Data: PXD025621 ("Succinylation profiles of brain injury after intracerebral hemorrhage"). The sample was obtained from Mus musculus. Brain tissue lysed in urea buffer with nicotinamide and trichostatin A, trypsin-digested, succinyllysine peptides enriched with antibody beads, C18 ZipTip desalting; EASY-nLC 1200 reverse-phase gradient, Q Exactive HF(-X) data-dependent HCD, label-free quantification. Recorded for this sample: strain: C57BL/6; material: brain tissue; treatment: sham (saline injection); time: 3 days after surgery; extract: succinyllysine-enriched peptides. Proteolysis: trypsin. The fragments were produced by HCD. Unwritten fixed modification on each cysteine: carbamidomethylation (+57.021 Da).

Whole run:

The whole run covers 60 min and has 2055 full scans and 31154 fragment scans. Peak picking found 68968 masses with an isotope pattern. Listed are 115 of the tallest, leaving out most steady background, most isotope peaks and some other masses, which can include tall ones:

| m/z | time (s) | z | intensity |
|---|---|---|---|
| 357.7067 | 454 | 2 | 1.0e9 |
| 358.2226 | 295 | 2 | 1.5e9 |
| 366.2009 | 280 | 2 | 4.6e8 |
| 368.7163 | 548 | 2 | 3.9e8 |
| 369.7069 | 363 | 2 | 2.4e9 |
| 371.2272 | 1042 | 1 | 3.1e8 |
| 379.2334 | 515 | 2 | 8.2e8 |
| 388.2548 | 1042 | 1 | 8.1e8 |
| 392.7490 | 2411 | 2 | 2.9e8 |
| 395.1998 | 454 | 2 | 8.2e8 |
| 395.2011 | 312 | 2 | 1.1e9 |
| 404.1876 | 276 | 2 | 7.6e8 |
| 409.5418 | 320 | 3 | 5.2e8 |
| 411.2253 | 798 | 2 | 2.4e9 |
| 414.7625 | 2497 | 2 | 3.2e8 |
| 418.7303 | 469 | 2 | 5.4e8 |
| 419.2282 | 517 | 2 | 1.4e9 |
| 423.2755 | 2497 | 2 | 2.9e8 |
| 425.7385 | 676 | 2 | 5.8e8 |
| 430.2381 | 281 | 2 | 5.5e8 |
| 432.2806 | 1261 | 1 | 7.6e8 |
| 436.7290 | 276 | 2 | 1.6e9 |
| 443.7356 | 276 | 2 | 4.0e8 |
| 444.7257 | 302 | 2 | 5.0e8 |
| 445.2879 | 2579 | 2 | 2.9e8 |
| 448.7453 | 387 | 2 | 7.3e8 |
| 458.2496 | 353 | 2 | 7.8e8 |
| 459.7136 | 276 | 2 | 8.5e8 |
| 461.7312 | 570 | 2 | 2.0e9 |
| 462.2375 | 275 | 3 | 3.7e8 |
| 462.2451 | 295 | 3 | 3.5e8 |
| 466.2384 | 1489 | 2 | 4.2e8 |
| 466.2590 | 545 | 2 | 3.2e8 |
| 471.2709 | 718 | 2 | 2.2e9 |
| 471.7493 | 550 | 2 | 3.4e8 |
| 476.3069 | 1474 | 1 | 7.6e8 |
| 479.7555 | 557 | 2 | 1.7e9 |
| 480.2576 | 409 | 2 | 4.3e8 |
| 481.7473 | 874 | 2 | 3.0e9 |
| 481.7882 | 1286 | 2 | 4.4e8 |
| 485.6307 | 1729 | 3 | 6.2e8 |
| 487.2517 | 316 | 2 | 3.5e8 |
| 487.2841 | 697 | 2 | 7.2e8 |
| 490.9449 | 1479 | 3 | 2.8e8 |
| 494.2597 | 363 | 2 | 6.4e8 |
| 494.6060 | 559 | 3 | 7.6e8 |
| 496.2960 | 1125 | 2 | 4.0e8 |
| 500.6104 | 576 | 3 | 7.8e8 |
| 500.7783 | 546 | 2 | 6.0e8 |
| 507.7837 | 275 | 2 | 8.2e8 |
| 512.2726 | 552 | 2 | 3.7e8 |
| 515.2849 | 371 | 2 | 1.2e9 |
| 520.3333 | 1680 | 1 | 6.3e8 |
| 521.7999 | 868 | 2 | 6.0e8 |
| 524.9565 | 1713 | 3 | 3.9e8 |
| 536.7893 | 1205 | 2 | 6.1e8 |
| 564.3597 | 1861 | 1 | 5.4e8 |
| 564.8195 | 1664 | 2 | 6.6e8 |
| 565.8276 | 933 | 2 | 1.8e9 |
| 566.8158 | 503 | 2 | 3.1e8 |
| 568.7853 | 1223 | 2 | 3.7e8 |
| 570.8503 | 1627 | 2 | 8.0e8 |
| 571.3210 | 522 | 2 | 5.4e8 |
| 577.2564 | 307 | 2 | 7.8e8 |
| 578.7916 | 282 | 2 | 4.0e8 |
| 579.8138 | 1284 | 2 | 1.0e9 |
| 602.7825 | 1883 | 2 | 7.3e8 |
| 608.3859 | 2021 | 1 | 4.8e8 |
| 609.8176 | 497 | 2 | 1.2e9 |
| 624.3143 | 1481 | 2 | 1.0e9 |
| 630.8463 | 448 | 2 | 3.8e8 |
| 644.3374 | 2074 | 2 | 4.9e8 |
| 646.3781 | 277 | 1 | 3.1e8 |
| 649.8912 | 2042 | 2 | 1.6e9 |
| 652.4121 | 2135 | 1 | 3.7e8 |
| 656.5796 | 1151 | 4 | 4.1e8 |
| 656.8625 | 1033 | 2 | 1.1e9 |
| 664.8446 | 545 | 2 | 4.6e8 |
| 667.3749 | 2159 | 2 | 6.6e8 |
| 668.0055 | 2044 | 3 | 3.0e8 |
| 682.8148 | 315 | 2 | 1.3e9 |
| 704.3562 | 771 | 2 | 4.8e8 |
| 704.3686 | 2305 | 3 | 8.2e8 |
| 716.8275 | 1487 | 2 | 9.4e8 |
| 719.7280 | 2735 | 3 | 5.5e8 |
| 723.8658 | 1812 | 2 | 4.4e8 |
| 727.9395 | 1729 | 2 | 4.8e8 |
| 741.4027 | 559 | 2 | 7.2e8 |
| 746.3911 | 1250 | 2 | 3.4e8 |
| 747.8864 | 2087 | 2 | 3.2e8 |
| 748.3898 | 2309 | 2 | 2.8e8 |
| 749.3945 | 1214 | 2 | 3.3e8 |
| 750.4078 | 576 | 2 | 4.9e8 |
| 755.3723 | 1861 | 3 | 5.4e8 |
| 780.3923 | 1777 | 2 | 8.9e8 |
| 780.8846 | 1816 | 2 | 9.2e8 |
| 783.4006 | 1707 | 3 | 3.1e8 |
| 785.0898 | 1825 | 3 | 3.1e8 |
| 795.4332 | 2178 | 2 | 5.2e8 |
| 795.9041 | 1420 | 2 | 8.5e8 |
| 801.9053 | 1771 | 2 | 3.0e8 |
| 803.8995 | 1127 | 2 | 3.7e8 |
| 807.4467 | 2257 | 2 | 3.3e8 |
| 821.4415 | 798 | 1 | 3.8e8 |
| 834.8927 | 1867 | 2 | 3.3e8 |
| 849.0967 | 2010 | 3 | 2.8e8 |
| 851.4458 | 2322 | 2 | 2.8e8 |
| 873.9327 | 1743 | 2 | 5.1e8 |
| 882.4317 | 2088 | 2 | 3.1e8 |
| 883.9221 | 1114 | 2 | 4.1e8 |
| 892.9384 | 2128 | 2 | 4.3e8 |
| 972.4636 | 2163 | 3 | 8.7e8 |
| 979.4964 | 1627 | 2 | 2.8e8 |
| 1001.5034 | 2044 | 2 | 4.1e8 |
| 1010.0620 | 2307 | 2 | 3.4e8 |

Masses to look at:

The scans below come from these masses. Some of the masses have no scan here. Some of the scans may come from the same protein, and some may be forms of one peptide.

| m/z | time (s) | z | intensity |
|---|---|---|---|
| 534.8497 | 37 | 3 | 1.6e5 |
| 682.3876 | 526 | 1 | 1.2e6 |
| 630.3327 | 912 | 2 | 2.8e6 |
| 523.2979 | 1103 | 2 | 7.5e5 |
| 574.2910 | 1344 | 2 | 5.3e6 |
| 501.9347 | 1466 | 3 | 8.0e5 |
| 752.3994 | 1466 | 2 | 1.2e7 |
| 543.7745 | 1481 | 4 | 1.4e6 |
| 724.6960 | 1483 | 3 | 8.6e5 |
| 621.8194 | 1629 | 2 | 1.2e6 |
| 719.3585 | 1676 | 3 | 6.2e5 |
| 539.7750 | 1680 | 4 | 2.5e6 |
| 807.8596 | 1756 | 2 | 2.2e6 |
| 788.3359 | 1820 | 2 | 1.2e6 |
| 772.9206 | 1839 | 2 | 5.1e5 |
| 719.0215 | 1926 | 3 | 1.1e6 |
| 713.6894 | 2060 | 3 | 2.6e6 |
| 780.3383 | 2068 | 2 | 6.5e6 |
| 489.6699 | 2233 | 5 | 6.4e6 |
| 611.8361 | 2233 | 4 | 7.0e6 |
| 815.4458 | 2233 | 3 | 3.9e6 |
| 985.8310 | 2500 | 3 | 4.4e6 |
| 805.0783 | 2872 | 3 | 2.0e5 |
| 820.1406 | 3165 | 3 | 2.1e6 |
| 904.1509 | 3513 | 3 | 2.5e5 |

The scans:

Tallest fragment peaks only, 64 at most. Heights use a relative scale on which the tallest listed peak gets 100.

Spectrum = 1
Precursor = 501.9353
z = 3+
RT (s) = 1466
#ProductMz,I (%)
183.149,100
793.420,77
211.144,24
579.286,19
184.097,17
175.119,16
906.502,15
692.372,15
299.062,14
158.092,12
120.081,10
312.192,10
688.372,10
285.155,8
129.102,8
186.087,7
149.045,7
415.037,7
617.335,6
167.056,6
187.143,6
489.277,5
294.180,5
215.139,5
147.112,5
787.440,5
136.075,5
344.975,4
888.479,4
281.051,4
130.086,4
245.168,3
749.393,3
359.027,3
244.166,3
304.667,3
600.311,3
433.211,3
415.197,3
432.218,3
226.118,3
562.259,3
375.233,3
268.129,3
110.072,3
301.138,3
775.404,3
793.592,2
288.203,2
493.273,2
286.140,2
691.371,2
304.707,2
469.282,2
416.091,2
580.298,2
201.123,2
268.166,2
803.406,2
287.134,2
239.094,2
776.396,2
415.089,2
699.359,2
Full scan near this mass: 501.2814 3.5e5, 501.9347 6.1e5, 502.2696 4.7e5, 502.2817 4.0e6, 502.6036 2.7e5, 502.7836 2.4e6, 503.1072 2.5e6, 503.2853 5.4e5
Plausible peptides:
1. NAVFGK[+100.0160]VAQNSIR - very strong
Protein: Iron-sulfur clusters transporter ABCB7, mitochondrial (Abcb7, Q61102)
Fragment ions: [(175.12, "y1"), (288.20, "y2"), (375.23, "y3"), (489.28, "y4"), (617.34, "y5"), (688.37, "y6"), (787.44, "y7"), (186.09, "b2"), (285.16, "b3"), (600.31, "y5-NH3"), (268.13, "b3-NH3"), (415.20, "b4-NH3"), (158.09, "a2"), (120.08, "immonium F")]

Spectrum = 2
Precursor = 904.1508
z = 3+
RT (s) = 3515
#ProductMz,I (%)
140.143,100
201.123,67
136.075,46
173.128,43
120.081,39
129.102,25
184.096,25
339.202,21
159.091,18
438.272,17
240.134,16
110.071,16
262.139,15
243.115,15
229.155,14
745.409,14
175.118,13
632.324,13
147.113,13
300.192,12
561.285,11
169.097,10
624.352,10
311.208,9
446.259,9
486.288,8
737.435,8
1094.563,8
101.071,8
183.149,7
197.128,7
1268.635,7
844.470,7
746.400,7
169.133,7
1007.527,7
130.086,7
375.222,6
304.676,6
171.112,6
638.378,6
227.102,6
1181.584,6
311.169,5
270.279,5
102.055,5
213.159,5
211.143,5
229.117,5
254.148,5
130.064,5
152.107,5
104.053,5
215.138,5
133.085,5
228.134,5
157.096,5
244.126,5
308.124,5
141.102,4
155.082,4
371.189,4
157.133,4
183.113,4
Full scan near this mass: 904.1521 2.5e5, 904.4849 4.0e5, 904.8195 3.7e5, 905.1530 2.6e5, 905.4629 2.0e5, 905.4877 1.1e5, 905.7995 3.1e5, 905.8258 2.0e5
Plausible peptides:
1. SLVPAAVVWLSYGVSSSYVLADAIDK - very strong
Protein: Mitochondrial fission process protein 1 (Mtfp1, Q9CRB8)
Fragment ions: [(147.11, "y1"), (262.14, "y2"), (375.22, "y3"), (446.26, "y4"), (561.29, "y5"), (632.32, "y6"), (745.41, "y7"), (844.47, "y8"), (1007.53, "y9"), (1094.56, "y10"), (1181.58, "y11"), (1268.64, "y12"), (201.12, "b2"), (300.19, "b3"), (638.38, "b7"), (129.10, "y1-H2O"), (130.09, "y1-NH3"), (244.13, "y2-H2O"), (183.11, "b2-H2O"), (173.13, "a2"), (240.13, "internal PAA"), (308.12, "internal SYG"), (339.20, "internal VPAA"), (371.19, "internal LADA"), (438.27, "internal PAAVV"), (624.35, "internal PAAVVW"), (136.08, "immonium Y"), (159.09, "immonium W")]

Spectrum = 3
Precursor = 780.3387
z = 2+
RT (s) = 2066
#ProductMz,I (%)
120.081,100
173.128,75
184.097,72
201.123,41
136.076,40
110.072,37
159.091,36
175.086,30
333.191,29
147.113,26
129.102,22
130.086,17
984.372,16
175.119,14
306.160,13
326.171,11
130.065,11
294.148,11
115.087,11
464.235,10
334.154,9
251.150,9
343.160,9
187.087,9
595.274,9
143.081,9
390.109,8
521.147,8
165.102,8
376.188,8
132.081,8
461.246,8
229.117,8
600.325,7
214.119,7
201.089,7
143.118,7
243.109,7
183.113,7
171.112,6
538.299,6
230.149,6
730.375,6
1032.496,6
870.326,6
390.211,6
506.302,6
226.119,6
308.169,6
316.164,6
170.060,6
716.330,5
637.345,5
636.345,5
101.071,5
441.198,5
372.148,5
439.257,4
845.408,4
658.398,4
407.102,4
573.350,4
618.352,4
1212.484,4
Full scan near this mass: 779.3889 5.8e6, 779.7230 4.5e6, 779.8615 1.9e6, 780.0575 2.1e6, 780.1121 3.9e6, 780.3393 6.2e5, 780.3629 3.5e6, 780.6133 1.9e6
Plausible peptides:
1. SLFK[+100.0160]NCDMMWK - very strong
Protein: Dihydropteridine reductase (Qdpr, Q8BVI4)
Fragment ions: [(147.11, "y1"), (333.19, "y2"), (464.24, "y3"), (595.27, "y4"), (870.33, "y6"), (984.37, "y7"), (1212.48, "y8"), (201.12, "b2"), (129.10, "y1-H2O"), (130.09, "y1-NH3"), (316.16, "y2-NH3"), (183.11, "b2-H2O"), (173.13, "a2"), (343.16, "internal K[+100.0160]N"), (376.19, "internal FK[+100.0160]"), (390.11, "internal NCD"), (407.10, "internal CDM"), (521.15, "internal NCDM"), (120.08, "immonium F"), (159.09, "immonium W")]

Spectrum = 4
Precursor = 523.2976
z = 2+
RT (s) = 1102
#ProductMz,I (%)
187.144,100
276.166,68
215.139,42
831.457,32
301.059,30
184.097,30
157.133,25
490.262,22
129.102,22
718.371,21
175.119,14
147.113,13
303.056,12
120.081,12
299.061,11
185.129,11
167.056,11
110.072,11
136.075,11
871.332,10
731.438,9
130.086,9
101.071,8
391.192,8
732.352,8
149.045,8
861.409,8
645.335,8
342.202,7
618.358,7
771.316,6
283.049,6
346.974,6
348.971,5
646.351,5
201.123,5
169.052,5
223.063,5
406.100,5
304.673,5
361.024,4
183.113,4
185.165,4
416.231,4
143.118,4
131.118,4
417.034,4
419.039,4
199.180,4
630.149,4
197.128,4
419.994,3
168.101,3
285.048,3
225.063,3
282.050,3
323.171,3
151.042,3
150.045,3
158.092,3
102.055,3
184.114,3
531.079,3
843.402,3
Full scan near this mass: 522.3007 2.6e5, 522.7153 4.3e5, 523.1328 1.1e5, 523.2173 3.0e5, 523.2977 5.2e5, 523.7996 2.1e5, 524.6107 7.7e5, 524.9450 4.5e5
Plausible peptides:
1. TLLK[+100.0160]VDTR - strong
Protein: Iron-sulfur clusters transporter ABCB7, mitochondrial (Abcb7, Q61102)
Fragment ions: [(175.12, "y1"), (276.17, "y2"), (391.19, "y3"), (490.26, "y4"), (718.37, "y5"), (831.46, "y6"), (416.23, "y6²⁺"), (215.14, "b2"), (158.09, "y1-NH3"), (197.13, "b2-H2O"), (187.14, "a2"), (342.20, "internal LK[+100.0160]")]

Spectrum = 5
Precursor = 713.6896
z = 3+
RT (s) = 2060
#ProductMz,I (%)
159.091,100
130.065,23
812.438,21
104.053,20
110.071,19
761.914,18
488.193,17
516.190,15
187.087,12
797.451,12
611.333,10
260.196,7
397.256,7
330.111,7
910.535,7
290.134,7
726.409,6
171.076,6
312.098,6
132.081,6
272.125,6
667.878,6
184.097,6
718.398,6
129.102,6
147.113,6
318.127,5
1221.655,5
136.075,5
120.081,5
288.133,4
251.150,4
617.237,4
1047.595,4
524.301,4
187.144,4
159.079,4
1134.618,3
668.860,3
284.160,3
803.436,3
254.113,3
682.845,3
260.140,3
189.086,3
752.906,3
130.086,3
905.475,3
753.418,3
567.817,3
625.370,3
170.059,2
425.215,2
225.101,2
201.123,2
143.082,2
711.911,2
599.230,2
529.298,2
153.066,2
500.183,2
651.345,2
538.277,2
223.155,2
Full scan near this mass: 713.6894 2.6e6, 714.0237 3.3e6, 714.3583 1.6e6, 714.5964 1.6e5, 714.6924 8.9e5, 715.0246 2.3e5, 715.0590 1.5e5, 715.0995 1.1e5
Plausible peptides:
1. [-17.0265]-QSMWTSTISSHLATK[+100.0160]HLK - very strong
Protein: Dihydropteridine reductase (Qdpr, Q8BVI4)
Fragment ions: [(147.11, "y1"), (260.20, "y2"), (397.26, "y3"), (625.37, "y4"), (726.41, "y5"), (797.45, "y6"), (910.54, "y7"), (1047.60, "y8"), (524.30, "y8²⁺"), (1134.62, "y9"), (567.82, "y9²⁺"), (1221.66, "y10"), (611.33, "y10²⁺"), (667.88, "y11²⁺"), (718.40, "y12²⁺"), (761.91, "y13²⁺"), (812.44, "y14²⁺"), (905.48, "y15²⁺"), (330.11, "b3"), (516.19, "b4"), (617.24, "b5"), (129.10, "y1-H2O"), (130.09, "y1-NH3"), (752.91, "y13-H2O²⁺"), (803.44, "y14-H2O²⁺"), (312.10, "b3-H2O"), (599.23, "b5-H2O"), (171.08, "a2"), (488.19, "a4"), (189.09, "internal TS"), (201.12, "internal IS"), (223.16, "internal HL-CO"), (251.15, "internal HL"), (260.14, "internal WT-CO"), (272.13, "internal TST-H2O"), (288.13, "internal WT"), (290.13, "internal TST"), (318.13, "internal MW"), (425.22, "internal ISSH"), (104.05, "immonium M"), (110.07, "immonium H"), (159.09, "immonium W")]

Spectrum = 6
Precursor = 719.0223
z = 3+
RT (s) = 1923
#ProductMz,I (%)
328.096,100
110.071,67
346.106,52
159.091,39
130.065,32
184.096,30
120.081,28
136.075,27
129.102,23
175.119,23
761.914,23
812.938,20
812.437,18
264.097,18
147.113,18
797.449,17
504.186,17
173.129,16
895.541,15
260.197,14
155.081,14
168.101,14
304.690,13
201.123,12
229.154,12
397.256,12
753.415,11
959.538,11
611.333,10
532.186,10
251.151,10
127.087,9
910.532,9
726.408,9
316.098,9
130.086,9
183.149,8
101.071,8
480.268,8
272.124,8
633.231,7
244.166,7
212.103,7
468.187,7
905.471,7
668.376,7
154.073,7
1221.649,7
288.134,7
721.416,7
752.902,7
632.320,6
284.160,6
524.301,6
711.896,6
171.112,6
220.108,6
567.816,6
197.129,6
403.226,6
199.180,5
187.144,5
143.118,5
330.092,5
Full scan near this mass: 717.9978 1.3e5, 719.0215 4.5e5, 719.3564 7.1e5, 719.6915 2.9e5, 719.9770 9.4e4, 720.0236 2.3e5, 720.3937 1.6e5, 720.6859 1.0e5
Compared with scan 5, this peptide measures about 16.00 Da heavier. Recurring here: that scan's y7, y8²⁺, y9²⁺, y10, y10²⁺, y13²⁺, y14²⁺ and y15²⁺. Moved by the same mass: scan 5's b3 to 346.11, b4 to 532.19, b5 to 633.23.
Plausible peptides:
1. [-17.0265]-QSM[+15.9949]WTSTISSHLATK[+100.0160]HLK - very strong
Protein: Dihydropteridine reductase (Qdpr, Q8BVI4)
Fragment ions: [(147.11, "y1"), (260.20, "y2"), (397.26, "y3"), (726.41, "y5"), (797.45, "y6"), (910.53, "y7"), (524.30, "y8²⁺"), (567.82, "y9²⁺"), (1221.65, "y10"), (611.33, "y10²⁺"), (761.91, "y13²⁺"), (812.44, "y14²⁺"), (905.47, "y15²⁺"), (346.11, "b3"), (532.19, "b4"), (633.23, "b5"), (129.10, "y1-H2O"), (130.09, "y1-NH3"), (752.90, "y13-H2O²⁺"), (328.10, "b3-H2O"), (468.19, "b4-CH4SO"), (173.13, "internal IS-CO"), (201.12, "internal IS"), (251.15, "internal HL"), (288.13, "internal WT"), (101.07, "immonium Q"), (110.07, "immonium H"), (159.09, "immonium W"), (812.94, "y14²⁺ isotope")]

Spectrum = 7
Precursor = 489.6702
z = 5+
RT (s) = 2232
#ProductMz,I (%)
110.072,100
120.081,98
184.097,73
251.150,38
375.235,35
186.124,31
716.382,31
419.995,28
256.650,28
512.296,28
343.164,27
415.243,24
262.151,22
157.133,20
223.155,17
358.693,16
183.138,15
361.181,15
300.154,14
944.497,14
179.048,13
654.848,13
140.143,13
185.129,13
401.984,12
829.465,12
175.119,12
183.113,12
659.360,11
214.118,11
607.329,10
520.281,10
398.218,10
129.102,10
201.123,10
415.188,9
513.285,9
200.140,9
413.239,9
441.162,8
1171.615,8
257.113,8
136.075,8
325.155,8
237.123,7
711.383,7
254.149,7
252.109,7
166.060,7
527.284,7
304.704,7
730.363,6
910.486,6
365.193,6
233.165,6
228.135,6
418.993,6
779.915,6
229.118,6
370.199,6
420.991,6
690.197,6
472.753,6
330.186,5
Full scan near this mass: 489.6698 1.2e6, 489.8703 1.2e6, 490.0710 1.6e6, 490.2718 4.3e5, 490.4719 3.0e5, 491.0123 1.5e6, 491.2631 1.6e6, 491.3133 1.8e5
Plausible peptides:
1. IAK[+100.0160]NVFLHLHNLDLGFHLSR - very strong
Protein: Iron-sulfur clusters transporter ABCB7, mitochondrial (Abcb7, Q61102)
Fragment ions: [(175.12, "y1"), (262.15, "y2"), (375.24, "y3"), (512.30, "y4"), (256.65, "y4²⁺"), (659.36, "y5"), (330.19, "y5²⁺"), (716.38, "y6"), (358.69, "y6²⁺"), (829.47, "y7"), (415.24, "y7²⁺"), (944.50, "y8"), (472.75, "y8²⁺"), (1171.62, "y10"), (654.85, "y11²⁺"), (711.38, "y12²⁺"), (779.92, "y13²⁺"), (520.28, "y13³⁺"), (185.13, "b2"), (413.24, "b3"), (527.28, "b4"), (157.13, "a2"), (183.11, "internal LS-H2O"), (186.12, "internal NV-CO"), (200.14, "internal NL-CO"), (201.12, "internal LS"), (214.12, "internal NV"), (223.16, "internal LH-CO"), (228.14, "internal NL"), (229.12, "internal LD"), (251.15, "internal LH"), (252.11, "internal HN"), (300.15, "internal AK[+100.0160]"), (365.19, "internal LHN"), (398.22, "internal FLH"), (110.07, "immonium H"), (120.08, "immonium F")]

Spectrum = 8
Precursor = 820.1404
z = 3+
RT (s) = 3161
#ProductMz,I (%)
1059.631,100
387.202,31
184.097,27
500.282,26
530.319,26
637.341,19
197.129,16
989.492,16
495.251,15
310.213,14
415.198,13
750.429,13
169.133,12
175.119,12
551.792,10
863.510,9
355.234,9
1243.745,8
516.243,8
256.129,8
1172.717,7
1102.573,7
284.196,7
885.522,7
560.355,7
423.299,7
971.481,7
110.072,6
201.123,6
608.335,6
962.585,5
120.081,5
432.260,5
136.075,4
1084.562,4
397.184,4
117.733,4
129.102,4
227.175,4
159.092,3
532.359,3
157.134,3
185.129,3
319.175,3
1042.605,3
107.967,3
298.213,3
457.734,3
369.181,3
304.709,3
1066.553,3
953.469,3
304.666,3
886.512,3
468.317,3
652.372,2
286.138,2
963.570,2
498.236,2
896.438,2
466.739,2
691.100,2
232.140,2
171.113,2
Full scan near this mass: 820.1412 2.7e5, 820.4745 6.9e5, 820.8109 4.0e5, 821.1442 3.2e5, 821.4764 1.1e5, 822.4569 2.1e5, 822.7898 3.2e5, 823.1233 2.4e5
Plausible peptides:
1. K[+100.0160]WTTTTLGLLAIPVIIHPIDR - very strong
Protein: Mitochondrial fission process protein 1 (Mtfp1, Q9CRB8)
Fragment ions: [(175.12, "y1"), (500.28, "y4"), (637.34, "y5"), (319.18, "y5²⁺"), (750.43, "y6"), (863.51, "y7"), (432.26, "y7²⁺"), (962.59, "y8"), (1059.63, "y9"), (530.32, "y9²⁺"), (1172.72, "y10"), (1243.75, "y11"), (415.20, "b2"), (516.24, "b3"), (466.74, "b7²⁺"), (989.49, "b8"), (495.25, "b8²⁺"), (1102.57, "b9"), (551.79, "b9²⁺"), (608.34, "b10²⁺"), (1042.61, "y9-NH3"), (963.57, "y18-NH3²⁺"), (397.18, "b2-H2O"), (498.24, "b3-H2O"), (457.73, "b7-H2O²⁺"), (971.48, "b8-H2O"), (1084.56, "b9-H2O"), (201.12, "a1"), (387.20, "a2"), (157.13, "internal LA-CO"), (169.13, "internal PV-CO"), (171.11, "internal LG"), (185.13, "internal LA"), (197.13, "internal PV"), (227.18, "internal LL"), (284.20, "internal LGL"), (298.21, "internal LLA"), (310.21, "internal IPV"), (355.23, "internal GLLA"), (423.30, "internal IPVI"), (560.36, "internal PVIIH"), (110.07, "immonium H"), (159.09, "immonium W")]

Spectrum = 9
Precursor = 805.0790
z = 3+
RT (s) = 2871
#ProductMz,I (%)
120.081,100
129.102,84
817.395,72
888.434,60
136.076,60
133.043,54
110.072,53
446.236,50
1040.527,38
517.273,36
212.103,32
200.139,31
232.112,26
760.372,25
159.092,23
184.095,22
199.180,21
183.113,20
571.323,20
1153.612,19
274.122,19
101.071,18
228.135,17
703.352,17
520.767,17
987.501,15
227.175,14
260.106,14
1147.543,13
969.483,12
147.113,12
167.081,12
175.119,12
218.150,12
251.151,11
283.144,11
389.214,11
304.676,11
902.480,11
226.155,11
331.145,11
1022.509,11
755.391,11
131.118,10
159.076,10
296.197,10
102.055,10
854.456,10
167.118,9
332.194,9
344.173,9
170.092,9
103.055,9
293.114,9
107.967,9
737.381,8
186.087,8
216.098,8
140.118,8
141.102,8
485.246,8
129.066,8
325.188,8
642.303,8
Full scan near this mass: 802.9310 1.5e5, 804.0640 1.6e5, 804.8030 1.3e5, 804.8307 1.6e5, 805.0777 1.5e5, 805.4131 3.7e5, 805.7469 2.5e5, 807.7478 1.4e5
Plausible peptides:
1. LLGDQK[+100.0160]VDAILCVAGGWAGGNAK - very strong
Protein: Dihydropteridine reductase (Qdpr, Q8BVI4)
Fragment ions: [(147.11, "y1"), (218.15, "y2"), (332.19, "y3"), (389.21, "y4"), (446.24, "y5"), (517.27, "y6"), (703.35, "y7"), (760.37, "y8"), (817.40, "y9"), (888.43, "y10"), (987.50, "y11"), (227.18, "b2"), (755.39, "b6"), (854.46, "b7"), (969.48, "b8"), (485.25, "b8²⁺"), (1040.53, "b9"), (520.77, "b9²⁺"), (1153.61, "b10"), (129.10, "y1-H2O"), (200.14, "y2-H2O"), (737.38, "b6-H2O"), (1022.51, "b9-H2O"), (199.18, "a2"), (186.09, "internal AGG"), (228.14, "internal VAG"), (331.15, "internal CVA"), (101.07, "immonium Q"), (133.04, "immonium C(cam)"), (159.09, "immonium W")]

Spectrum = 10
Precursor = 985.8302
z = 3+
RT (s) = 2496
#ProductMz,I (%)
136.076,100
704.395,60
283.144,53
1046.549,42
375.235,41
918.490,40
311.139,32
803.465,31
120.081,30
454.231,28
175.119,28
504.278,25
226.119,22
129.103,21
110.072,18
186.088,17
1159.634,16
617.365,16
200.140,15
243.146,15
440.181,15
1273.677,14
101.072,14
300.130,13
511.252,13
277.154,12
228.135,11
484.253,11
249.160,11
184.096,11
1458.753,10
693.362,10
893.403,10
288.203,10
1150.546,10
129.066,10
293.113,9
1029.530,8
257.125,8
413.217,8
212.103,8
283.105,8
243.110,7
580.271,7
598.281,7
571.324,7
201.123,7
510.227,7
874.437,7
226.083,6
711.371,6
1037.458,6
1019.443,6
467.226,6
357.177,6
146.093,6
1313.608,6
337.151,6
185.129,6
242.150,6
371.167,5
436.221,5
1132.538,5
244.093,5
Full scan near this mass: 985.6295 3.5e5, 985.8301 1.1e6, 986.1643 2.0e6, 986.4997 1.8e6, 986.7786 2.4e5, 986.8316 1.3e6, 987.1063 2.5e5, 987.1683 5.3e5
Plausible peptides:
1. FYEPQK[+100.0160]GSIYLAGQNLQDVSLESLR - very strong
Protein: Iron-sulfur clusters transporter ABCB7, mitochondrial (Abcb7, Q61102)
Fragment ions: [(175.12, "y1"), (288.20, "y2"), (375.24, "y3"), (504.28, "y4"), (617.37, "y5"), (704.40, "y6"), (803.47, "y7"), (918.49, "y8"), (1046.55, "y9"), (1159.63, "y10"), (1273.68, "y11"), (1458.75, "y13"), (311.14, "b2"), (440.18, "b3"), (893.40, "b6"), (1037.46, "b8"), (1150.55, "b9"), (1313.61, "b10"), (1029.53, "y9-NH3"), (1019.44, "b8-H2O"), (510.23, "b8-H2O²⁺"), (1132.54, "b9-H2O"), (283.14, "a2"), (129.07, "internal AG"), (185.13, "internal LA"), (186.09, "internal GQ"), (200.14, "internal NL-CO"), (201.12, "internal SI"), (226.12, "internal PQ"), (228.14, "internal NL"), (242.15, "internal LQ"), (243.11, "internal QN"), (244.09, "internal QD"), (249.16, "internal IY-CO"), (257.13, "internal AGQ"), (277.15, "internal IY"), (293.11, "internal YE"), (300.13, "internal GQN"), (357.18, "internal QK[+100.0160]"), (371.17, "internal AGQN"), (413.22, "internal GQNL"), (454.23, "internal PQK[+100.0160]"), (484.25, "internal QNLQ"), (511.25, "internal PQK[+100.0160]G"), (598.28, "internal PQK[+100.0160]GS"), (711.37, "internal PQK[+100.0160]GSI"), (101.07, "immonium Q"), (120.08, "immonium F"), (136.08, "immonium Y")]

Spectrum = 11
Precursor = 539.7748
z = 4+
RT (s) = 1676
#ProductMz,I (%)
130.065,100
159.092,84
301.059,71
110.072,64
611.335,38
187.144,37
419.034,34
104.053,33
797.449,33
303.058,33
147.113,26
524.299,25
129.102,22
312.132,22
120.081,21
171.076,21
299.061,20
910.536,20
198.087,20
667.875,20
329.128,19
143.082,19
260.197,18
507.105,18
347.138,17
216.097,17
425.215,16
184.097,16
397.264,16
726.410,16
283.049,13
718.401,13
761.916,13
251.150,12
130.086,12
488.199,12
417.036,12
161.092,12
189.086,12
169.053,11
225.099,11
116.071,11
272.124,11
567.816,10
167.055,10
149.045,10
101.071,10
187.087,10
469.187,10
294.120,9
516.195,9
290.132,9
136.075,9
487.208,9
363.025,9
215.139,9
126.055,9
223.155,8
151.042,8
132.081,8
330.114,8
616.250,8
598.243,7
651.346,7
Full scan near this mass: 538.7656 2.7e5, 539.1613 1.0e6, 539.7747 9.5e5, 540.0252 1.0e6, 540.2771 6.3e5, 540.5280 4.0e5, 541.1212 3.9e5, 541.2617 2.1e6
Relative to scan 5, the neutral mass is about 17.02 Da heavier. The peaks in common include that scan's y6, y7, y8²⁺, y9²⁺, y10²⁺, y11²⁺, y12²⁺ and y13²⁺. Moved by the same mass: scan 5's b3 to 347.14.
Plausible peptides:
1. QSMWTSTISSHLATK[+100.0160]HLK - very strong
Protein: Dihydropteridine reductase (Qdpr, Q8BVI4)
Fragment ions: [(147.11, "y1"), (260.20, "y2"), (726.41, "y5"), (797.45, "y6"), (910.54, "y7"), (524.30, "y8²⁺"), (567.82, "y9²⁺"), (611.34, "y10²⁺"), (667.88, "y11²⁺"), (718.40, "y12²⁺"), (761.92, "y13²⁺"), (216.10, "b2"), (347.14, "b3"), (129.10, "y1-H2O"), (130.09, "y1-NH3"), (198.09, "b2-H2O"), (329.13, "b3-H2O"), (330.11, "b3-NH3"), (516.20, "b4-NH3"), (616.25, "b5-H2O"), (101.07, "a1"), (161.09, "internal TS-CO"), (171.08, "internal TS-H2O"), (187.14, "internal TI-CO"), (189.09, "internal TS"), (215.14, "internal TI"), (223.16, "internal HL-CO"), (225.10, "internal SH"), (251.15, "internal HL"), (294.12, "internal SSH-H2O"), (312.13, "internal SSH"), (425.22, "internal ISSH"), (104.05, "immonium M"), (110.07, "immonium H"), (159.09, "immonium W")]

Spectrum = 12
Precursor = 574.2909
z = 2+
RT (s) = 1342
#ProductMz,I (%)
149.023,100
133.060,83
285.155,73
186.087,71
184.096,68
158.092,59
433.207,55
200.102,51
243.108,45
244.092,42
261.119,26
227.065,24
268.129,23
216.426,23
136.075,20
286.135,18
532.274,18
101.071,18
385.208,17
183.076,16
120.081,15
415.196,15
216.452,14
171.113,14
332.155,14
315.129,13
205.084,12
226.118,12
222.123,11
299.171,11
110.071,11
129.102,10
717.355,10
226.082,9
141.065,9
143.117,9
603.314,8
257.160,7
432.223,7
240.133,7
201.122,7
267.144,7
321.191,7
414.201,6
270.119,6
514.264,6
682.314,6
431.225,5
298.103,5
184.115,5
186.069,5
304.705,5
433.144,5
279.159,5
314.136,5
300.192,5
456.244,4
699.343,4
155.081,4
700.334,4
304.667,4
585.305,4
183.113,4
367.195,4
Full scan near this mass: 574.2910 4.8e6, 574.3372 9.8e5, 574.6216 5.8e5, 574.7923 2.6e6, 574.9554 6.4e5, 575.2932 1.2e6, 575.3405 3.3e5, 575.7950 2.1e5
Against scan 1, this peptide measures about 356.22 Da lighter. Recurring here: that scan's b2 and b3. Shifted by that mass: scan 1's y4 to 133.06 (y1 here), y5 to 261.12 (y2 here), y6 to 332.16 (y3 here), y7 to 431.23 (y4 here).
Plausible peptides:
1. NAVFGK[+100.0160]VAQN - strong
Protein: Iron-sulfur clusters transporter ABCB7, mitochondrial (Abcb7, Q61102)
Fragment ions: [(133.06, "y1"), (261.12, "y2"), (332.16, "y3"), (431.23, "y4"), (186.09, "b2"), (285.16, "b3"), (432.22, "b4"), (717.36, "b6"), (243.11, "y2-H2O"), (244.09, "y2-NH3"), (315.13, "y3-NH3"), (414.20, "y4-NH3"), (267.14, "b3-H2O"), (268.13, "b3-NH3"), (415.20, "b4-NH3"), (699.34, "b6-H2O"), (700.33, "b6-NH3"), (158.09, "a2"), (257.16, "a3"), (143.12, "internal AV-CO"), (171.11, "internal AV"), (200.10, "internal AQ"), (299.17, "internal VAQ"), (385.21, "internal GK[+100.0160]V"), (433.21, "internal FGK[+100.0160]"), (456.24, "internal GK[+100.0160]VA"), (532.27, "internal VFGK[+100.0160]"), (101.07, "immonium Q"), (120.08, "immonium F")]

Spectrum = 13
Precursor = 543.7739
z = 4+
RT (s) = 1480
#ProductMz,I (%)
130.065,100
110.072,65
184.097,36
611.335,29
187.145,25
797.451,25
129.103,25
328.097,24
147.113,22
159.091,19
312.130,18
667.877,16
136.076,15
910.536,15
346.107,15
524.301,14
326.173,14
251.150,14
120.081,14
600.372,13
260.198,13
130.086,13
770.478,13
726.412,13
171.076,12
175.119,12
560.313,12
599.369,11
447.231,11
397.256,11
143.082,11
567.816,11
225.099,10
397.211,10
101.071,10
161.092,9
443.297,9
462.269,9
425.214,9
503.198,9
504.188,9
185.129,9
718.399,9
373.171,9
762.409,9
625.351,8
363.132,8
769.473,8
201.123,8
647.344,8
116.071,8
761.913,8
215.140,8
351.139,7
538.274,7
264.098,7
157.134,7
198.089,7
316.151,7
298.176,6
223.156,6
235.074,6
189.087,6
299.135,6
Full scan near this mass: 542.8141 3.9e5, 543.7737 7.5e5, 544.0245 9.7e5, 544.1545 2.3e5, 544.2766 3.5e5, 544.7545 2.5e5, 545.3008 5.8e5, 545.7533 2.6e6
Against scan 11, this peptide measures about 16.00 Da heavier. Shared peaks include scan 11's y6, y7, y8²⁺, y9²⁺, y10²⁺, y11²⁺, y12²⁺ and y13²⁺. Moved by the same mass: that scan's b3 to 363.13.
Plausible peptides:
1. QSM[+15.9949]WTSTISSHLATK[+100.0160]HLK - very strong
Protein: Dihydropteridine reductase (Qdpr, Q8BVI4)
Fragment ions: [(147.11, "y1"), (260.20, "y2"), (397.26, "y3"), (726.41, "y5"), (797.45, "y6"), (910.54, "y7"), (524.30, "y8²⁺"), (567.82, "y9²⁺"), (611.34, "y10²⁺"), (667.88, "y11²⁺"), (718.40, "y12²⁺"), (761.91, "y13²⁺"), (363.13, "b3"), (129.10, "y1-H2O"), (130.09, "y1-NH3"), (198.09, "b2-H2O"), (299.14, "b3-CH4SO"), (346.11, "b3-NH3"), (101.07, "a1"), (312.13, "internal SSH"), (425.21, "internal ISSH"), (110.07, "immonium H"), (159.09, "immonium W"), (762.41, "y13²⁺ isotope")]

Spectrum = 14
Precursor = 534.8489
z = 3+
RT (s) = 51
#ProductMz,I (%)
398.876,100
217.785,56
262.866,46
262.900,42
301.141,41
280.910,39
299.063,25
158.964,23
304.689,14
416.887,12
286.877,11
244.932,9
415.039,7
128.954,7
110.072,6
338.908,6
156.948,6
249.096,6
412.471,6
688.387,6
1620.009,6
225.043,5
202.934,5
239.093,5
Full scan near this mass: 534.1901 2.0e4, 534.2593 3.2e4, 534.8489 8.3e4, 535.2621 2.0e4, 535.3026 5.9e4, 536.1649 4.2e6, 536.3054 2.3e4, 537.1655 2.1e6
Plausible peptides: none found

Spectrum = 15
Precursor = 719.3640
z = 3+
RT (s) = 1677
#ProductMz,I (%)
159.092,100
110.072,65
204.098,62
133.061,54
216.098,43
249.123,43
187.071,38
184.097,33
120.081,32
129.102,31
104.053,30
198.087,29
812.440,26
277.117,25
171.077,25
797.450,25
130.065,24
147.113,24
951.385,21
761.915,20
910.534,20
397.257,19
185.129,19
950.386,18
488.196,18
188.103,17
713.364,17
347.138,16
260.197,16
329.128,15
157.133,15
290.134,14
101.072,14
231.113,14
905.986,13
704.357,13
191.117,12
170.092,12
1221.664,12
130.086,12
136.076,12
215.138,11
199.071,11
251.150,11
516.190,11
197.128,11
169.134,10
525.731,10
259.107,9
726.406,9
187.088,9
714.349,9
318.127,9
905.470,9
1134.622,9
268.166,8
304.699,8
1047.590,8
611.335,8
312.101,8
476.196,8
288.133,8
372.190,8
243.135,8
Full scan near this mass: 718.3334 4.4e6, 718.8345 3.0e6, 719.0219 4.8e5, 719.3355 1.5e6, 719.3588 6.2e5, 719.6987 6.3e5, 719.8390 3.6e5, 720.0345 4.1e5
Same neutral mass as scan 11, in a different charge state and at about the same time. Shared peaks include that scan's b3, y1, y2, y5, y6, y7, y10²⁺ and y13²⁺.
Plausible peptides:
1. QSMWTSTISSHLATK[+100.0160]HLK - very strong
Protein: Dihydropteridine reductase (Qdpr, Q8BVI4)
Fragment ions: [(147.11, "y1"), (260.20, "y2"), (397.26, "y3"), (726.41, "y5"), (797.45, "y6"), (910.53, "y7"), (1047.59, "y8"), (1134.62, "y9"), (1221.66, "y10"), (611.34, "y10²⁺"), (761.92, "y13²⁺"), (812.44, "y14²⁺"), (905.47, "y15²⁺"), (216.10, "b2"), (347.14, "b3"), (129.10, "y1-H2O"), (130.09, "y1-NH3"), (198.09, "b2-H2O"), (199.07, "b2-NH3"), (329.13, "b3-H2O"), (516.19, "b4-NH3"), (101.07, "a1"), (188.10, "a2"), (713.36, "precursor-H2O³⁺"), (157.13, "internal LA-CO"), (185.13, "internal LA"), (197.13, "internal TI-H2O"), (215.14, "internal TI"), (251.15, "internal HL"), (288.13, "internal WT"), (290.13, "internal TST"), (318.13, "internal MW"), (104.05, "immonium M"), (110.07, "immonium H"), (159.09, "immonium W")]

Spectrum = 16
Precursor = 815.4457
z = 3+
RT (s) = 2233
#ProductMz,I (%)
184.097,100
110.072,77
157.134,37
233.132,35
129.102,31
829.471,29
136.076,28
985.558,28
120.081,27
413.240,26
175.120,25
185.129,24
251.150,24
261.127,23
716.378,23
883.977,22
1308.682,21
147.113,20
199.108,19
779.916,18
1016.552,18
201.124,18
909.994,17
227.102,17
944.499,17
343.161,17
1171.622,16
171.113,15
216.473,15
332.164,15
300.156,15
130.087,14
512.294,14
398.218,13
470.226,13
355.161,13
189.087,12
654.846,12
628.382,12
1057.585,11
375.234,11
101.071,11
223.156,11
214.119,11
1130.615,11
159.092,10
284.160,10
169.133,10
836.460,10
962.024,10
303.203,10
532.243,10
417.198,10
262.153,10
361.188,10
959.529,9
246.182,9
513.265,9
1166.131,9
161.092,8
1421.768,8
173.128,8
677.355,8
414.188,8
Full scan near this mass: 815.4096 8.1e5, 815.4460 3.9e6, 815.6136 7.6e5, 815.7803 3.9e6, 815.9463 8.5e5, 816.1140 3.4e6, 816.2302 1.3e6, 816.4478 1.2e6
The same neutral mass as scan 7, at another charge and at about the same time. Recurring here: that scan's y3, y4, y6, y7, y8, y10, y11²⁺ and y13²⁺.
Plausible peptides:
1. IAK[+100.0160]NVFLHLHNLDLGFHLSR - very strong
Protein: Iron-sulfur clusters transporter ABCB7, mitochondrial (Abcb7, Q61102)
Fragment ions: [(175.12, "y1"), (262.15, "y2"), (375.23, "y3"), (512.29, "y4"), (716.38, "y6"), (829.47, "y7"), (944.50, "y8"), (1057.59, "y9"), (1171.62, "y10"), (1308.68, "y11"), (654.85, "y11²⁺"), (1421.77, "y12"), (779.92, "y13²⁺"), (836.46, "y14²⁺"), (909.99, "y15²⁺"), (959.53, "y16²⁺"), (1016.55, "y17²⁺"), (1130.62, "y18²⁺"), (1166.13, "y19²⁺"), (185.13, "b2"), (413.24, "b3"), (157.13, "a2"), (171.11, "internal LG"), (173.13, "internal LS-CO"), (201.12, "internal LS"), (214.12, "internal NV"), (223.16, "internal LH-CO"), (251.15, "internal LH"), (300.16, "internal AK[+100.0160]"), (343.16, "internal K[+100.0160]N"), (361.19, "internal NVF"), (398.22, "internal FLH"), (513.27, "internal AK[+100.0160]NV"), (110.07, "immonium H"), (120.08, "immonium F")]

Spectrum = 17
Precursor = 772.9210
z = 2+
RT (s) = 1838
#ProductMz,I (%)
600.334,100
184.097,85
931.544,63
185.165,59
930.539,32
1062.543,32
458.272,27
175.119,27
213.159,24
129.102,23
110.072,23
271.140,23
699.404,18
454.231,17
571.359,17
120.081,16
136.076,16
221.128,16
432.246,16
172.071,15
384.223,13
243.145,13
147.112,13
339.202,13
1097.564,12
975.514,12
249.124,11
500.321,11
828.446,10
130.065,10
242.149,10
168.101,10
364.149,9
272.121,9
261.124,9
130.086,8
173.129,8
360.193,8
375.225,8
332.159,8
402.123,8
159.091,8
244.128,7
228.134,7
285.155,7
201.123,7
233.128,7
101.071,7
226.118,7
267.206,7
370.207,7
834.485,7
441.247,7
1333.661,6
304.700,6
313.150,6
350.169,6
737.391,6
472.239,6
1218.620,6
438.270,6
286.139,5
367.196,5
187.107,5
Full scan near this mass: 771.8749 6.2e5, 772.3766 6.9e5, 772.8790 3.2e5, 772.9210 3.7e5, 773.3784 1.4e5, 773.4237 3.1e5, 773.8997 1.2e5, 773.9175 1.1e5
Plausible peptides:
1. VLNGVSFEVPAGK[+100.0160]K - very strong
Protein: Iron-sulfur clusters transporter ABCB7, mitochondrial (Abcb7, Q61102)
Fragment ions: [(147.11, "y1"), (375.23, "y2"), (432.25, "y3"), (600.33, "y5"), (699.40, "y6"), (828.45, "y7"), (975.51, "y8"), (1062.54, "y9"), (213.16, "b2"), (384.22, "b4"), (129.10, "y1-H2O"), (130.09, "y1-NH3"), (367.20, "b4-NH3"), (185.17, "a2"), (226.12, "internal PAG"), (244.13, "internal GVS"), (271.14, "internal NGV"), (285.16, "internal LNG"), (364.15, "internal SFE"), (454.23, "internal PAGK[+100.0160]"), (120.08, "immonium F")]

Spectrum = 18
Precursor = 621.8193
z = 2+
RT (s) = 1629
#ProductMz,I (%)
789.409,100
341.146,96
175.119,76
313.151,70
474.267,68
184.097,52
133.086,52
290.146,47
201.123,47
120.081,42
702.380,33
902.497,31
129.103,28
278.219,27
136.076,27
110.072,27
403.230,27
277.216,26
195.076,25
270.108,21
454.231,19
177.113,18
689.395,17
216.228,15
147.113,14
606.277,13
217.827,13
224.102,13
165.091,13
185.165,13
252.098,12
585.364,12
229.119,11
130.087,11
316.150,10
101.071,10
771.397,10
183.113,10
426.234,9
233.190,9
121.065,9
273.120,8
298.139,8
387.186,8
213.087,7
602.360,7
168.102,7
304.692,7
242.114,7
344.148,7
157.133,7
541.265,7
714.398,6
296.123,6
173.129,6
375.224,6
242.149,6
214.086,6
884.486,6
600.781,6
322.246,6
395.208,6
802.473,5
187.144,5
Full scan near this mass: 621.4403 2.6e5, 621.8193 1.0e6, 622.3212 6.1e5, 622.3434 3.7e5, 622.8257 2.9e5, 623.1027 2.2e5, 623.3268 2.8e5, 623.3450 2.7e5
Plausible peptides:
1. [-17.0265]-QTGALSK[+100.0160]AIDR - very strong
Protein: Iron-sulfur clusters transporter ABCB7, mitochondrial (Abcb7, Q61102)
Fragment ions: [(175.12, "y1"), (290.15, "y2"), (403.23, "y3"), (474.27, "y4"), (702.38, "y5"), (789.41, "y6"), (395.21, "y6²⁺"), (902.50, "y7"), (213.09, "b2"), (270.11, "b3"), (341.15, "b4"), (454.23, "b5"), (541.27, "b6"), (273.12, "y2-NH3"), (771.40, "y6-H2O"), (884.49, "y7-H2O"), (195.08, "b2-H2O"), (252.10, "b3-H2O"), (242.11, "a3"), (313.15, "a4"), (426.23, "a5"), (173.13, "internal LS-CO"), (183.11, "internal LS-H2O"), (201.12, "internal LS"), (229.12, "internal ID"), (242.15, "internal GAL"), (298.14, "internal SK[+100.0160]-H2O"), (316.15, "internal SK[+100.0160]"), (387.19, "internal SK[+100.0160]A"), (101.07, "immonium Q")]

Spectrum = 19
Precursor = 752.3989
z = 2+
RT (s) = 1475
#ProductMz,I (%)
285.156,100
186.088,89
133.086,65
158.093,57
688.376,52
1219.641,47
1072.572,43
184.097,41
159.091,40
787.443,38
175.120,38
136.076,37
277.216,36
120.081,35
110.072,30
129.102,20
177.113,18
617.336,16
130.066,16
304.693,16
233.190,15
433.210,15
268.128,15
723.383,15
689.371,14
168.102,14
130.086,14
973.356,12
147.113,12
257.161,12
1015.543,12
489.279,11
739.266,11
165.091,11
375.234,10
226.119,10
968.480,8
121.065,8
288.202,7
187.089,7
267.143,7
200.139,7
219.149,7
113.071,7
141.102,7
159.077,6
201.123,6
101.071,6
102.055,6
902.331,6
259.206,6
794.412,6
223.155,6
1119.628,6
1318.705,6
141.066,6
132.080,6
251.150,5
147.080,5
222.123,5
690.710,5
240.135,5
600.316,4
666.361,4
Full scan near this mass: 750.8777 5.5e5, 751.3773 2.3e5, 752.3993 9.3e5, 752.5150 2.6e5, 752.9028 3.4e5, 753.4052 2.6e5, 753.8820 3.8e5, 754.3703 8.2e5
The same neutral mass as scan 1, in a different charge state and at about the same time. The peaks in common include that scan's b3, y1, y2, y3, y4, y5, y6 and y7.
Plausible peptides:
1. NAVFGK[+100.0160]VAQNSIR - very strong
Protein: Iron-sulfur clusters transporter ABCB7, mitochondrial (Abcb7, Q61102)
Fragment ions: [(175.12, "y1"), (288.20, "y2"), (375.23, "y3"), (489.28, "y4"), (617.34, "y5"), (688.38, "y6"), (787.44, "y7"), (1015.54, "y8"), (1072.57, "y9"), (1219.64, "y10"), (1318.71, "y11"), (186.09, "b2"), (285.16, "b3"), (600.32, "y5-NH3"), (267.14, "b3-H2O"), (268.13, "b3-NH3"), (158.09, "a2"), (257.16, "a3"), (201.12, "internal SI"), (433.21, "internal FGK[+100.0160]"), (101.07, "immonium Q"), (120.08, "immonium F"), (187.09, "b2 isotope")]

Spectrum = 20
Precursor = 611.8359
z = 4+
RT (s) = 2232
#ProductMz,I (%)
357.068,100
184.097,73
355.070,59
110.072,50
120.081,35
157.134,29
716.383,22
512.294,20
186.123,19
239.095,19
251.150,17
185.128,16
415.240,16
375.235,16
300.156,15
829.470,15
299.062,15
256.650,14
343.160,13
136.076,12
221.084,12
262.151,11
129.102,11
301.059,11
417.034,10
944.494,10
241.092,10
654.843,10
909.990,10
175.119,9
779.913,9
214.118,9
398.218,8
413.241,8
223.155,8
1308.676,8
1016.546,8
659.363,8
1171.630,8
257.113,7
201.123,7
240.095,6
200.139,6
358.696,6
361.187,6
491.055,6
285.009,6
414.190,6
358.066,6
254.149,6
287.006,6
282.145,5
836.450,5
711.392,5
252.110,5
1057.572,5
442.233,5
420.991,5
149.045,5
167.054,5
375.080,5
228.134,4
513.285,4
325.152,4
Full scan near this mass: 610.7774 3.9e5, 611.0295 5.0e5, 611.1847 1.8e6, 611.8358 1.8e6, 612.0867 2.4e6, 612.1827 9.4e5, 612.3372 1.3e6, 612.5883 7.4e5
The same neutral mass as scan 7, at another charge and at about the same time. Recurring here: that scan's y6²⁺, y7, y7²⁺, y8, y10, y11²⁺, y12²⁺ and y13²⁺.
Plausible peptides:
1. IAK[+100.0160]NVFLHLHNLDLGFHLSR - very strong
Protein: Iron-sulfur clusters transporter ABCB7, mitochondrial (Abcb7, Q61102)
Fragment ions: [(175.12, "y1"), (262.15, "y2"), (375.24, "y3"), (512.29, "y4"), (256.65, "y4²⁺"), (659.36, "y5"), (716.38, "y6"), (358.70, "y6²⁺"), (829.47, "y7"), (415.24, "y7²⁺"), (944.49, "y8"), (1057.57, "y9"), (1171.63, "y10"), (1308.68, "y11"), (654.84, "y11²⁺"), (711.39, "y12²⁺"), (779.91, "y13²⁺"), (836.45, "y14²⁺"), (909.99, "y15²⁺"), (1016.55, "y17²⁺"), (185.13, "b2"), (413.24, "b3"), (157.13, "a2"), (343.16, "internal NLD"), (361.19, "internal NVF"), (398.22, "internal FLH"), (442.23, "internal K[+100.0160]NV"), (110.07, "immonium H"), (120.08, "immonium F")]

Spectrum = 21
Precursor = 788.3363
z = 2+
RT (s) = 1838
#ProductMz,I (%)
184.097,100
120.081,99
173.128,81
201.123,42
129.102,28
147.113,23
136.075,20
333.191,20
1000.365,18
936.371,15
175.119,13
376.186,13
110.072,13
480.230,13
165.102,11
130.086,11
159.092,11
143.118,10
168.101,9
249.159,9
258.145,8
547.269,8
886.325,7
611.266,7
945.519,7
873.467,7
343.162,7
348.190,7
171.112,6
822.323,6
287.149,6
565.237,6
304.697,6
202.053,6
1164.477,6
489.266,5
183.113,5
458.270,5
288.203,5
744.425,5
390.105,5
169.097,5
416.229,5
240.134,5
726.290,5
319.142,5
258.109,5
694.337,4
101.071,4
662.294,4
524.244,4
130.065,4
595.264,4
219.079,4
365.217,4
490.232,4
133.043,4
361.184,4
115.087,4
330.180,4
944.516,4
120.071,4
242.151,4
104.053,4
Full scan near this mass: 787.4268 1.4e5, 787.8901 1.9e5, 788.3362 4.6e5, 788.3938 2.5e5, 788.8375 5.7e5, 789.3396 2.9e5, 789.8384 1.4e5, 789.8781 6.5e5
Compared with scan 3, this peptide measures about 16.00 Da heavier. The peaks in common include that scan's b2, y1 and y2. Shifted by that mass: scan 3's y3 to 480.23, y4 to 611.27, y6 to 886.33, y7 to 1000.37.
Plausible peptides:
1. SLFK[+100.0160]NCDMM[+15.9949]WK - strong
2. SLFK[+100.0160]NCDM[+15.9949]MWK - very weak
Positional isomers that this scan does not fully resolve.
Protein: Dihydropteridine reductase (Qdpr, Q8BVI4)
Fragment ions for the leading candidate: [(147.11, "y1"), (333.19, "y2"), (480.23, "y3"), (611.27, "y4"), (726.29, "y5"), (886.33, "y6"), (1000.37, "y7"), (201.12, "b2"), (348.19, "b3"), (129.10, "y1-H2O"), (130.09, "y1-NH3"), (416.23, "y3-CH4SO"), (547.27, "y4-CH4SO"), (662.29, "y5-CH4SO"), (822.32, "y6-CH4SO"), (936.37, "y7-CH4SO"), (1164.48, "y8-CH4SO"), (183.11, "b2-H2O"), (330.18, "b3-H2O"), (173.13, "a2"), (343.16, "internal K[+100.0160]N"), (376.19, "internal FK[+100.0160]"), (390.11, "internal NCD"), (489.27, "internal LFK[+100.0160]"), (490.23, "internal FK[+100.0160]N"), (104.05, "immonium M"), (120.08, "immonium F"), (133.04, "immonium C(cam)"), (159.09, "immonium W")]

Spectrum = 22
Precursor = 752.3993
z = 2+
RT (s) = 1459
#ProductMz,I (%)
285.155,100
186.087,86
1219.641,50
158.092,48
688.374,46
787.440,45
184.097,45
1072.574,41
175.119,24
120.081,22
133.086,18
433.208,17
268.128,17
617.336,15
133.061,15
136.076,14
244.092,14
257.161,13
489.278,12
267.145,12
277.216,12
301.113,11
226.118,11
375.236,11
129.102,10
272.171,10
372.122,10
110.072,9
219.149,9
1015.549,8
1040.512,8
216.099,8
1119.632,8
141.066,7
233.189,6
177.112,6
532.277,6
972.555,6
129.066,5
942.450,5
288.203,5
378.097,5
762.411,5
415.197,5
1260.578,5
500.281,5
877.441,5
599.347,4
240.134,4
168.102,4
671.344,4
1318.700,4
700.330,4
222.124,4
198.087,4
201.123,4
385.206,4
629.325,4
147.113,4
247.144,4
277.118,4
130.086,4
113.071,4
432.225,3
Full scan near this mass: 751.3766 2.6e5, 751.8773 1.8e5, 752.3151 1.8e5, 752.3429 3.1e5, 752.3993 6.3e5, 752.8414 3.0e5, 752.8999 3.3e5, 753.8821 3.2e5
Same neutral mass as scan 1, at another charge and at about the same time. Recurring here: scan 1's b3, y1, y2, y3, y4, y5, y6 and y7.
Plausible peptides:
1. NAVFGK[+100.0160]VAQNSIR - very strong
Protein: Iron-sulfur clusters transporter ABCB7, mitochondrial (Abcb7, Q61102)
Fragment ions: [(175.12, "y1"), (288.20, "y2"), (375.24, "y3"), (489.28, "y4"), (617.34, "y5"), (688.37, "y6"), (787.44, "y7"), (1015.55, "y8"), (1072.57, "y9"), (1219.64, "y10"), (1318.70, "y11"), (186.09, "b2"), (285.16, "b3"), (432.23, "b4"), (671.34, "y6-NH3"), (267.15, "b3-H2O"), (268.13, "b3-NH3"), (415.20, "b4-NH3"), (700.33, "b6-NH3"), (158.09, "a2"), (257.16, "a3"), (201.12, "internal SI"), (219.15, "internal VF-CO"), (247.14, "internal VF"), (385.21, "internal GK[+100.0160]V"), (433.21, "internal FGK[+100.0160]"), (532.28, "internal VFGK[+100.0160]"), (120.08, "immonium F")]

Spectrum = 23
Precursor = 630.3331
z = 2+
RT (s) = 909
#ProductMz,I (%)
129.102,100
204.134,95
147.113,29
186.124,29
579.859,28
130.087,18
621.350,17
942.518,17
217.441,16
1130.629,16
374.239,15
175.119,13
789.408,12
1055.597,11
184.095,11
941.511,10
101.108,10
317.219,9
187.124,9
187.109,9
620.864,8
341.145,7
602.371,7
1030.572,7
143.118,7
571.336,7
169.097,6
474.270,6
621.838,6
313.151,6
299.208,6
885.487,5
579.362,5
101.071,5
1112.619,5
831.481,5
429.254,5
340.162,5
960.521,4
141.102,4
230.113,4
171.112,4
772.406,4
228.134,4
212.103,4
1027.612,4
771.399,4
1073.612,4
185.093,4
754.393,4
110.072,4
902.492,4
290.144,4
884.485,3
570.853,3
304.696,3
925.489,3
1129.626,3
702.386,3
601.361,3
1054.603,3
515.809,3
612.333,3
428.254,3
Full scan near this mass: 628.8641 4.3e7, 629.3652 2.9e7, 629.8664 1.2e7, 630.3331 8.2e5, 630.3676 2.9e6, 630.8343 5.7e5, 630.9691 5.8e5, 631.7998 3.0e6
Against scan 18, the neutral mass is about 17.03 Da heavier. Shared peaks include scan 18's y1, y2, y4, y5, y6 and y7. Moved by the same mass: scan 18's b2 to 230.11.
Plausible peptides:
1. QTGALSK[+100.0160]AIDR - strong
Protein: Iron-sulfur clusters transporter ABCB7, mitochondrial (Abcb7, Q61102)
Fragment ions: [(175.12, "y1"), (290.14, "y2"), (474.27, "y4"), (702.39, "y5"), (789.41, "y6"), (902.49, "y7"), (1030.57, "y9"), (230.11, "b2"), (771.40, "y6-H2O"), (884.49, "y7-H2O"), (212.10, "b2-H2O"), (340.16, "b4-H2O"), (341.15, "b4-NH3"), (101.07, "a1")]

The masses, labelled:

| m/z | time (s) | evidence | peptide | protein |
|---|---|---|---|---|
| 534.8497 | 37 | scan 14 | not assigned | - |
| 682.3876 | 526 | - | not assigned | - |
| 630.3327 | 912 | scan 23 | QTGALSK[+100.0160]AIDR | Abcb7 |
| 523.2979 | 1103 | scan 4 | TLLK[+100.0160]VDTR | Abcb7 |
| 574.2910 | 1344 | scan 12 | NAVFGK[+100.0160]VAQN | Abcb7 |
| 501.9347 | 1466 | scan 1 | NAVFGK[+100.0160]VAQNSIR | Abcb7 |
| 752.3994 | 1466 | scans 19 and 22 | NAVFGK[+100.0160]VAQNSIR | Abcb7 |
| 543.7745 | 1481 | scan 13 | QSM[+15.9949]WTSTISSHLATK[+100.0160]HLK | Qdpr |
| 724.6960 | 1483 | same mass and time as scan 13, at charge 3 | QSM[+15.9949]WTSTISSHLATK[+100.0160]HLK | Qdpr |
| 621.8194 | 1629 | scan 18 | [-17.0265]-QTGALSK[+100.0160]AIDR | Abcb7 |
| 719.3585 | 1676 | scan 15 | QSMWTSTISSHLATK[+100.0160]HLK | Qdpr |
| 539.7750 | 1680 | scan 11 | QSMWTSTISSHLATK[+100.0160]HLK | Qdpr |
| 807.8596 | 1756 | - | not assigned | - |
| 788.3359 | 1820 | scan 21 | SLFK[+100.0160]NCDMM[+15.9949]WK (site uncertain) | Qdpr |
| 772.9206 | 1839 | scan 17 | VLNGVSFEVPAGK[+100.0160]K | Abcb7 |
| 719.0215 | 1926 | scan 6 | [-17.0265]-QSM[+15.9949]WTSTISSHLATK[+100.0160]HLK | Qdpr |
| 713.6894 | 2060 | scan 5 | [-17.0265]-QSMWTSTISSHLATK[+100.0160]HLK | Qdpr |
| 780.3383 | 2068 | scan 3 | SLFK[+100.0160]NCDMMWK | Qdpr |
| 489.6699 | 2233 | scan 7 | IAK[+100.0160]NVFLHLHNLDLGFHLSR | Abcb7 |
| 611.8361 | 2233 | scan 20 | IAK[+100.0160]NVFLHLHNLDLGFHLSR | Abcb7 |
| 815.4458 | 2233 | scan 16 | IAK[+100.0160]NVFLHLHNLDLGFHLSR | Abcb7 |
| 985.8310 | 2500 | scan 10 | FYEPQK[+100.0160]GSIYLAGQNLQDVSLESLR | Abcb7 |
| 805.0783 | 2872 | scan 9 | LLGDQK[+100.0160]VDAILCVAGGWAGGNAK | Qdpr |
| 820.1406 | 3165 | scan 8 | K[+100.0160]WTTTTLGLLAIPVIIHPIDR | Mtfp1 |
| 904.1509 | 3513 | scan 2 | SLVPAAVVWLSYGVSSSYVLADAIDK | Mtfp1 |

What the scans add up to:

- Scans 1, 4, 7, 10, 12, 16, 17, 18, 19, 20, 22 and 23: 7 peptides of Iron-sulfur clusters transporter ABCB7, mitochondrial (Abcb7, Q61102). These scans cover residues 211-223, 225-255, 446-453, 487-500 and 521-545 of its 752 residues.
- Scans 2 and 8: 2 peptides of Mitochondrial fission process protein 1 (Mtfp1, Q9CRB8). These scans cover residues 34-59 and 123-143 of its 166 residues.
- Scans 3, 5, 6, 9, 11, 13, 15 and 21: 3 peptides of Dihydropteridine reductase (Qdpr, Q8BVI4). These scans cover residues 71-93 and 96-124 of its 241 residues.